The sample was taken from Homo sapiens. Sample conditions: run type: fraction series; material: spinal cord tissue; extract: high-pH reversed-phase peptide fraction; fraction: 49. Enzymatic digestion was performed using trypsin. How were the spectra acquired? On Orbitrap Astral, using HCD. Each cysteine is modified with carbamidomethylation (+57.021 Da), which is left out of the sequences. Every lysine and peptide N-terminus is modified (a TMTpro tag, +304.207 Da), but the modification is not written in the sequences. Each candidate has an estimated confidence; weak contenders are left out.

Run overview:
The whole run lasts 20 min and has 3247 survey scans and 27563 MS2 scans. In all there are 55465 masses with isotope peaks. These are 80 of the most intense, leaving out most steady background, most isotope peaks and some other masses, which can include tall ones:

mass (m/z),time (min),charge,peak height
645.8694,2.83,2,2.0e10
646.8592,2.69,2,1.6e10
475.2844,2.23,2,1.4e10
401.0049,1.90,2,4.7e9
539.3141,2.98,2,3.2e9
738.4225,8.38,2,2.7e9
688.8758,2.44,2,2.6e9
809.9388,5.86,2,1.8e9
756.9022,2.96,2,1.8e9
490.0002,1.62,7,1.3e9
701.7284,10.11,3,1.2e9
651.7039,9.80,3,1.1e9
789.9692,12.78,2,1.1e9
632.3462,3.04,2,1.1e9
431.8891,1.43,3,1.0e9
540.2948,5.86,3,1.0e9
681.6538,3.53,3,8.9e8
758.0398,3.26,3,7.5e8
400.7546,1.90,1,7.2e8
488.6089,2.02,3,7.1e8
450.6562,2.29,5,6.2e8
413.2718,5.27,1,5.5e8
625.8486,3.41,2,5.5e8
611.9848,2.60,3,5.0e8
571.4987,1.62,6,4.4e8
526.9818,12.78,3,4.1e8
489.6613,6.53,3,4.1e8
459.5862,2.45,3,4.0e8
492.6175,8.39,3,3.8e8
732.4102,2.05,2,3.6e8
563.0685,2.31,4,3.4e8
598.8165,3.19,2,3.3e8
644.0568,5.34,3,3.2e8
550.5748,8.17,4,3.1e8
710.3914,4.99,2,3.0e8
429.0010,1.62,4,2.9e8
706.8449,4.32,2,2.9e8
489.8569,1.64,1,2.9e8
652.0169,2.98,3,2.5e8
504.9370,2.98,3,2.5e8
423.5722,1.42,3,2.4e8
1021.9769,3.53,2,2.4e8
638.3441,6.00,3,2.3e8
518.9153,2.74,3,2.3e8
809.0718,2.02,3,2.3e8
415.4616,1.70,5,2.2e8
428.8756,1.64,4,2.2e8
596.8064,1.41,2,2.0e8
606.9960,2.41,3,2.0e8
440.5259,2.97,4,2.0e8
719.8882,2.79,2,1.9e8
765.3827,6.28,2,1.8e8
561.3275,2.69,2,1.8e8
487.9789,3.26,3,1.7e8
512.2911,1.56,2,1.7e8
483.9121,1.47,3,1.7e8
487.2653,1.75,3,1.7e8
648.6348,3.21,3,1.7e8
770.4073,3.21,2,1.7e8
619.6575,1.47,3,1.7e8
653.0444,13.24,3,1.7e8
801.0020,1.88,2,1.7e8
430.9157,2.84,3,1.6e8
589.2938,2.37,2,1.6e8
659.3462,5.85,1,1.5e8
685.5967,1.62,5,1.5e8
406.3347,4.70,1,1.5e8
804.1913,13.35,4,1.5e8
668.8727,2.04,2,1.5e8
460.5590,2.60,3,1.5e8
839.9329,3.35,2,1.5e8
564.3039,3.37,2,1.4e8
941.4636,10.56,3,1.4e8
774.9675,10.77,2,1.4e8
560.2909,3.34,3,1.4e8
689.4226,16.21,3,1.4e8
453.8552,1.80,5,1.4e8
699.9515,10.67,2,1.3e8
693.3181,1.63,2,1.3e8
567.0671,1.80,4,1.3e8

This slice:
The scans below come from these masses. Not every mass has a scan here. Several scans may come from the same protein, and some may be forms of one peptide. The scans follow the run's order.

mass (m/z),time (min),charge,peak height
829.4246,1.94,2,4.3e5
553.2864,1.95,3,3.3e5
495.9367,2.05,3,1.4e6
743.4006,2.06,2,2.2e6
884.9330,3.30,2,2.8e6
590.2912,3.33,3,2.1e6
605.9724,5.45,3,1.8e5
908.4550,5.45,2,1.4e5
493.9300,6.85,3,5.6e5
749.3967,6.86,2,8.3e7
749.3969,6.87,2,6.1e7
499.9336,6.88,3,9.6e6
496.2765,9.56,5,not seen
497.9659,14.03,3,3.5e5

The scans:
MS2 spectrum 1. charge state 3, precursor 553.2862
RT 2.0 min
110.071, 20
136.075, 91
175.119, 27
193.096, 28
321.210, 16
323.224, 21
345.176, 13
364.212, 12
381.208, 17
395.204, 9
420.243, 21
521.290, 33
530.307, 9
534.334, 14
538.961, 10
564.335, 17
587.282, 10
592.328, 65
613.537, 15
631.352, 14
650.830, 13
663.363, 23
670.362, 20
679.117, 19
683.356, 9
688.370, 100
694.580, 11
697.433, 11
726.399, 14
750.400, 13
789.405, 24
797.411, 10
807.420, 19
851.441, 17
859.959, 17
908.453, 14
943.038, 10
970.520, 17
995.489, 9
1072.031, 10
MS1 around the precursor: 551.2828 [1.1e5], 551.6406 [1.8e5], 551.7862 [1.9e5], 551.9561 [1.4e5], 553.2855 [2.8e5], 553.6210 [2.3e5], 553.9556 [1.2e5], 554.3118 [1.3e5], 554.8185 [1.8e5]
Labelled peaks: {"688.370": "y6+", "136.075": "Y immonium", "592.328": "b3+", "521.290": "b2+", "175.119": "y1+", "789.405": "b6-H2O+", "663.363": "b4+", "420.243": "b1+", "670.362": "y6-H2O+", "807.420": "b6+", "851.441": "y7+", "564.335": "a3+", "908.453": "y8+", "631.352": "y5+", "750.400": "b5+", "995.489": "y9+", "530.307": "y4+"}
Proposed sequence: DTAASGYGTQNIR 99%
Protein: Nitric oxide synthase-interacting protein (NOSIP, Q9Y314)

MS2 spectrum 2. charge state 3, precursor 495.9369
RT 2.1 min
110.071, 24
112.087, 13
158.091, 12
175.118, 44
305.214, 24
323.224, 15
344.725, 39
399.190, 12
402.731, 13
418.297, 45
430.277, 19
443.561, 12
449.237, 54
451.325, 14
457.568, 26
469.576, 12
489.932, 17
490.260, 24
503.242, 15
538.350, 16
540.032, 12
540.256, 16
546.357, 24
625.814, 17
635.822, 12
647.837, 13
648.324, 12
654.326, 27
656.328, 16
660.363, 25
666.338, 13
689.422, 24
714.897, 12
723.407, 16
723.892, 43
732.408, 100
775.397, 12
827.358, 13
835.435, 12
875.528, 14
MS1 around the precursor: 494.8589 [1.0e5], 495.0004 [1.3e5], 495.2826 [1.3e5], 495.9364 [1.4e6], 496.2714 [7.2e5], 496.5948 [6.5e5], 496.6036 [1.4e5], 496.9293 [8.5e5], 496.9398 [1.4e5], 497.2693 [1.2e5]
Labelled peaks: {"418.297": "b1+", "175.118": "y1+", "305.214": "intact tag", "546.357": "b2+", "110.071": "H immonium", "490.260": "prec-NH3+++", "489.932": "prec-H2O+++", "112.087": "R-NH3 immonium", "647.837": "b8-NH3++", "827.358": "y6+", "158.091": "y1-NH3+"}
Proposed sequence: LQLEEEQHR 98%
Protein: Periplakin (PPL, O60437)

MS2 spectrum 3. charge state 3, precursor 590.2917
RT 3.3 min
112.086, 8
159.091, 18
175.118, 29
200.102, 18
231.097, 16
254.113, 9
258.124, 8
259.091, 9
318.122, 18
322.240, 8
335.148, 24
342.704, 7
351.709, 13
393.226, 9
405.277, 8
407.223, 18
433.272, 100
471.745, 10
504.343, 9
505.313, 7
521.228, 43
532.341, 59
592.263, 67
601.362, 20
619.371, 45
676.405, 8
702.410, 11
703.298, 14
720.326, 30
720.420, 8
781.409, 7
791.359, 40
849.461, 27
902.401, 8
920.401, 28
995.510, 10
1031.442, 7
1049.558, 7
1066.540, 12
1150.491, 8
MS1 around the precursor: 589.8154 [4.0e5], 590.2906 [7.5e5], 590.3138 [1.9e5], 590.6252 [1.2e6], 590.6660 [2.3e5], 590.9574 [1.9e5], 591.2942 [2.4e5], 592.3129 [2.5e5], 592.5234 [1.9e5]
Labelled peaks: {"433.272": "b1+", "592.263": "y4+", "532.341": "b2+", "619.371": "b3+", "521.228": "y3+", "791.359": "y6+", "720.326": "y5+", "175.118": "y1+", "920.401": "y7+", "849.461": "b5+", "335.148": "y2+", "601.362": "b3-H2O+", "159.091": "W immonium", "200.102": "internal AQ", "318.122": "y2-NH3+", "231.097": "internal TE", "703.298": "y5-NH3+", "702.410": "b4-H2O+", "504.343": "a2+", "259.091": "internal EE", "112.086": "R-NH3 immonium", "405.277": "a1+", "720.420": "b4+", "1150.491": "y9+", "258.124": "internal AW", "1031.442": "y8-H2O+"}
Proposed sequence: QVSTEEAQAWCR 99%
Protein: Ras-related protein Rab-9A (RAB9A, P51151)

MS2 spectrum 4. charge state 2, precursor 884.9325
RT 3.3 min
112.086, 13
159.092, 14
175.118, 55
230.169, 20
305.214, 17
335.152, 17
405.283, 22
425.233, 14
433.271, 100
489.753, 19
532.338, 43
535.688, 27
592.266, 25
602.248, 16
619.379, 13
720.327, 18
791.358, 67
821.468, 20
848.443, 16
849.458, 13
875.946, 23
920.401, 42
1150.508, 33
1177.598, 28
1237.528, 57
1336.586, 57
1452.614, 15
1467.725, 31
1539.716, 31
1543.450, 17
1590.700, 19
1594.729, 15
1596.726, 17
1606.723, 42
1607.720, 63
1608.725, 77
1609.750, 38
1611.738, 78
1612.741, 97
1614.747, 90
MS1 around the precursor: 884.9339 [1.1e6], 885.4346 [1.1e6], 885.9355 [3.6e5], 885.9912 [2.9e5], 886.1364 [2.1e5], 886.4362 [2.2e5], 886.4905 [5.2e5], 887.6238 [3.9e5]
The same neutral mass as scan 3, in a different charge state and at about the same time. Shared peaks include scan 3's b5+, y1+, y2+, y4+, y5+, y6+, y7+ and y9+.
Labelled peaks: {"433.271": "b1+", "791.358": "y6+", "1336.586": "y11+", "1237.528": "y10+", "175.118": "y1+", "532.338": "b2+", "920.401": "y7+", "1150.508": "y9+", "1177.598": "b8+", "592.266": "y4+", "405.283": "a1+", "821.468": "a5+", "720.327": "y5+", "335.152": "y2+", "305.214": "intact tag", "1594.729": "b11+", "159.092": "W immonium", "112.086": "R-NH3 immonium", "619.379": "b3+", "849.458": "b5+"}
Proposed sequence: QVSTEEAQAWCR 99%
Protein: Ras-related protein Rab-9A (RAB9A, P51151)

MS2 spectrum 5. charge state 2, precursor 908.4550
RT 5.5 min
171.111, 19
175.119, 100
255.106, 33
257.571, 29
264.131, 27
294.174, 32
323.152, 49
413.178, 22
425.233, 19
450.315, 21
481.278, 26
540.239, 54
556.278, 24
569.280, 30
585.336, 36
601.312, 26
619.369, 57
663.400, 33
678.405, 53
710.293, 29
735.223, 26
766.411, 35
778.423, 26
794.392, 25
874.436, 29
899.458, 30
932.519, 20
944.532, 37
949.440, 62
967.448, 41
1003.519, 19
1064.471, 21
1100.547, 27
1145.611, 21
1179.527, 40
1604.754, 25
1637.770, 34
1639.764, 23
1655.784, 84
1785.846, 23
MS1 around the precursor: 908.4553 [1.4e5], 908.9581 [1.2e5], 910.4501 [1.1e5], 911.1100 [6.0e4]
Labelled peaks: {"175.119": "y1+", "949.440": "y8-H2O+", "619.369": "b4+", "540.239": "y4+", "967.448": "y8+", "1179.527": "y10-H2O+", "944.532": "b7-H2O+", "899.458": "prec-H2O++"}
Proposed sequence: SGGIETIANEYSDR 90%
Protein: Heat shock 70 kDa protein 4L (HSPA4L, O95757)

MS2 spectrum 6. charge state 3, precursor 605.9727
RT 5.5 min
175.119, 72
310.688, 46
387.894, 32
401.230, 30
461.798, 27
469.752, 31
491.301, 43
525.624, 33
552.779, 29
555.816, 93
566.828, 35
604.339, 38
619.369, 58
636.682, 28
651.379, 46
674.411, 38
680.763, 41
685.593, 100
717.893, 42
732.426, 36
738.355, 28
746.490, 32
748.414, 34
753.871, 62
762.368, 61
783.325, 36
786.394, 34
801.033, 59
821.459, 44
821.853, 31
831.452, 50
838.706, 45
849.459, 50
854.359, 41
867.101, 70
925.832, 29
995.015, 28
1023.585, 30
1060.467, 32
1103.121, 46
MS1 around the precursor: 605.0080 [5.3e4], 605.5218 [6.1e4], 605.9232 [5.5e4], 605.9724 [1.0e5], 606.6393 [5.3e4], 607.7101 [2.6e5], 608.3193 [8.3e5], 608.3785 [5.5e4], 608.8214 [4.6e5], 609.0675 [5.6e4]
Labelled peaks: {"175.119": "y1+", "619.369": "b4+", "849.459": "b6+", "831.452": "b6-H2O+", "854.359": "y7+", "783.325": "y6+", "748.414": "b5+"}
Proposed sequence: SGGIETIANEYSDR 90%
Protein: Heat shock 70 kDa protein 4L (HSPA4L, O95757)

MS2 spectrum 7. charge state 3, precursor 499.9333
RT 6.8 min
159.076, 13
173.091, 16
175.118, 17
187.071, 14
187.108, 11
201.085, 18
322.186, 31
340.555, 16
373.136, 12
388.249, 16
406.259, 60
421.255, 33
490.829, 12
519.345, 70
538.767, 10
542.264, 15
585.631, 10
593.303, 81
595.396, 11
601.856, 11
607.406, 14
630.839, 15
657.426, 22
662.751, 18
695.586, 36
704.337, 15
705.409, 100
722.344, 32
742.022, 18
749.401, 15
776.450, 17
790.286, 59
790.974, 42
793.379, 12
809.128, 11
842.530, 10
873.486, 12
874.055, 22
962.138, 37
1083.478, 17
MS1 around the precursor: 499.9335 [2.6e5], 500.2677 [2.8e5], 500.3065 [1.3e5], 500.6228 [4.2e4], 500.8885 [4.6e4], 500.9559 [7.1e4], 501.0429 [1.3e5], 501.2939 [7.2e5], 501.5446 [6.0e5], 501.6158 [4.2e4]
Labelled peaks: {"705.409": "b4+", "593.303": "y5+", "519.345": "b2+", "406.259": "b1+", "421.255": "y3+", "722.344": "y6+", "322.186": "y2+", "201.085": "internal AE", "175.118": "y1+", "776.450": "b5+", "173.091": "internal AE-CO", "704.337": "y6-H2O+", "187.071": "internal AD", "159.076": "internal AD-CO", "373.136": "internal DAEG", "793.379": "y7+"}
Proposed sequence: TLADAEGDVFR 99%
Protein: Methylmalonate-semialdehyde/malonate-semialdehyde dehydrogenase [acylating], mitochondrial (ALDH6A1, Q02252)

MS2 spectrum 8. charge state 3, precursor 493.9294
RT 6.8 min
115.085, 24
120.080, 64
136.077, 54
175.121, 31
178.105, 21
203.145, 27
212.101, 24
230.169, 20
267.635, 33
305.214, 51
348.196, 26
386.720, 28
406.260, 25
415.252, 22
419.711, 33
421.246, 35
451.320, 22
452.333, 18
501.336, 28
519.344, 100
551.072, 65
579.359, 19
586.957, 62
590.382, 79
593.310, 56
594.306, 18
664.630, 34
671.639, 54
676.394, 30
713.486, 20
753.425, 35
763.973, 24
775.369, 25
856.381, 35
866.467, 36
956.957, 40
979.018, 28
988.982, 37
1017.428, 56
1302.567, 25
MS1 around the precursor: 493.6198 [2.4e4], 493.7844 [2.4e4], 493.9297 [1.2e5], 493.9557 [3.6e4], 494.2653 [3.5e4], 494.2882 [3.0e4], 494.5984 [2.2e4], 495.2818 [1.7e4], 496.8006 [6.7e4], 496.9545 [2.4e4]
Relative to scan 7, the neutral mass is about 18.01 Da lighter. Shared peaks include that scan's b1+, b2+ and y1+. Shifted by that mass: scan 7's y7+ to 775.369.
Labelled peaks: {"519.344": "b2+", "590.382": "b3+", "120.080": "F immonium", "305.214": "intact tag", "175.121": "y1+", "501.336": "b2-H2O+", "406.260": "b1+", "775.369": "y7+"}
Proposed sequence: TLADAE[Dehydrated]GDVFR 75%; or TLAD[Dehydrated]AEGDVFR 10%; or none of these 15%
The doubt is over which residue is modified.
Protein: Methylmalonate-semialdehyde/malonate-semialdehyde dehydrogenase [acylating], mitochondrial (ALDH6A1, Q02252)

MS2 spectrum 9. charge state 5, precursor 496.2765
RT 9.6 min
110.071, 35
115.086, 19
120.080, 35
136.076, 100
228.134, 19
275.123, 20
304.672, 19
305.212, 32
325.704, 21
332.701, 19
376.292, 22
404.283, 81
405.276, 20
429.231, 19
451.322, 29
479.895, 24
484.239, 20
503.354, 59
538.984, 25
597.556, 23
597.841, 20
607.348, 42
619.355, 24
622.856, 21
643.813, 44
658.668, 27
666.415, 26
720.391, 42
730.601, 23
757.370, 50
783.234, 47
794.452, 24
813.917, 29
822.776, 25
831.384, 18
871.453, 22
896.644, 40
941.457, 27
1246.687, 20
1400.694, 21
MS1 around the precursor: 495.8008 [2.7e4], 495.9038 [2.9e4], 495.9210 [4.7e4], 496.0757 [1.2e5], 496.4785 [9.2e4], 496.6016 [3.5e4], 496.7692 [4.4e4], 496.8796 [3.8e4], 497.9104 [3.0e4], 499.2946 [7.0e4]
Labelled peaks: {"136.076": "Y immonium", "404.283": "b1+", "503.354": "b2+", "757.370": "y12++", "643.813": "y10++", "720.391": "y6+", "110.071": "H immonium", "305.212": "intact tag", "813.917": "y13++", "658.668": "y16+++", "666.415": "b3+", "376.292": "a1+", "275.123": "internal HH", "228.134": "internal LN", "429.231": "y7++"}
Proposed sequence: VVYALLNLYEHHHSAHLR as its M+1 isotope 90%
Protein: Lanosterol synthase (LSS, P48449)

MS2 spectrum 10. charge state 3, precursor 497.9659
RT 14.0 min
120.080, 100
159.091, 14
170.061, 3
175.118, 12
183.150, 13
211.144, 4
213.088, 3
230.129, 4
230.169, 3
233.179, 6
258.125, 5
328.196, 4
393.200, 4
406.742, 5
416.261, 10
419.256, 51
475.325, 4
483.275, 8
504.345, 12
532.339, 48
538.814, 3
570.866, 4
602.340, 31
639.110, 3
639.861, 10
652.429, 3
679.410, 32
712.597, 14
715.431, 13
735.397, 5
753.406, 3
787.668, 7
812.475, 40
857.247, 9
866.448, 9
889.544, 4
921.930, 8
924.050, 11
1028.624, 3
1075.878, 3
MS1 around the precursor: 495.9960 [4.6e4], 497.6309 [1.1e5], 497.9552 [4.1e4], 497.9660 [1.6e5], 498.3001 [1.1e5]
Labelled peaks: {"120.080": "F immonium", "419.256": "b1+", "532.339": "b2+", "812.475": "y7+", "679.410": "b3+", "602.340": "y5+", "159.091": "W immonium", "183.150": "internal PI-CO", "715.431": "y6+", "175.118": "y1+", "504.345": "a2+", "416.261": "y4+", "258.125": "internal WA", "406.742": "y7++", "889.544": "b5+", "211.144": "internal PI", "328.196": "y3-NH3+", "230.129": "internal WA-CO"}
Proposed sequence: NIFPIWALGR as its M+1 isotope 99%
Protein: Lanosterol synthase (LSS, P48449)

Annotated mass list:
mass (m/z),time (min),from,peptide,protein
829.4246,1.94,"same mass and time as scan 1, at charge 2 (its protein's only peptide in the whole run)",DTAASGYGTQNIR,NOSIP (rests on one peptide)
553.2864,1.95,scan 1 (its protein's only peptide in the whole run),DTAASGYGTQNIR,NOSIP (rests on one peptide)
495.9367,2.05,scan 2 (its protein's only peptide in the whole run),LQLEEEQHR,PPL (rests on one peptide)
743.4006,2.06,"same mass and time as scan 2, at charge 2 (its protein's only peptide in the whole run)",LQLEEEQHR,PPL (rests on one peptide)
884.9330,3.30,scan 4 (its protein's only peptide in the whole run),QVSTEEAQAWCR,RAB9A (rests on one peptide)
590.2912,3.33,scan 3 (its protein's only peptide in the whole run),QVSTEEAQAWCR,RAB9A (rests on one peptide)
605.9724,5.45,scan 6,SGGIETIANEYSDR,HSPA4L
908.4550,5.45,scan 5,SGGIETIANEYSDR,HSPA4L
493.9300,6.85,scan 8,TLADAE[Dehydrated]GDVFR (site uncertain),ALDH6A1
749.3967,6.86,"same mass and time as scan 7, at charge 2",TLADAEGDVFR,ALDH6A1
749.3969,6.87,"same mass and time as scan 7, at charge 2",TLADAEGDVFR,ALDH6A1
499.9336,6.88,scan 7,TLADAEGDVFR,ALDH6A1
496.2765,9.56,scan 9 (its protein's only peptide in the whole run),VVYALLNLYEHHHSAHLR as its M+1 isotope,LSS (rests on one peptide)
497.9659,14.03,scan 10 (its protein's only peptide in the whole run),NIFPIWALGR as its M+1 isotope,LSS (rests on one peptide)

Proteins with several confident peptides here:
- Scans 9 and 10: 2 peptides of Lanosterol synthase (LSS, P48449). These scans cover residues 295-312 and 709-718 of its 732 residues.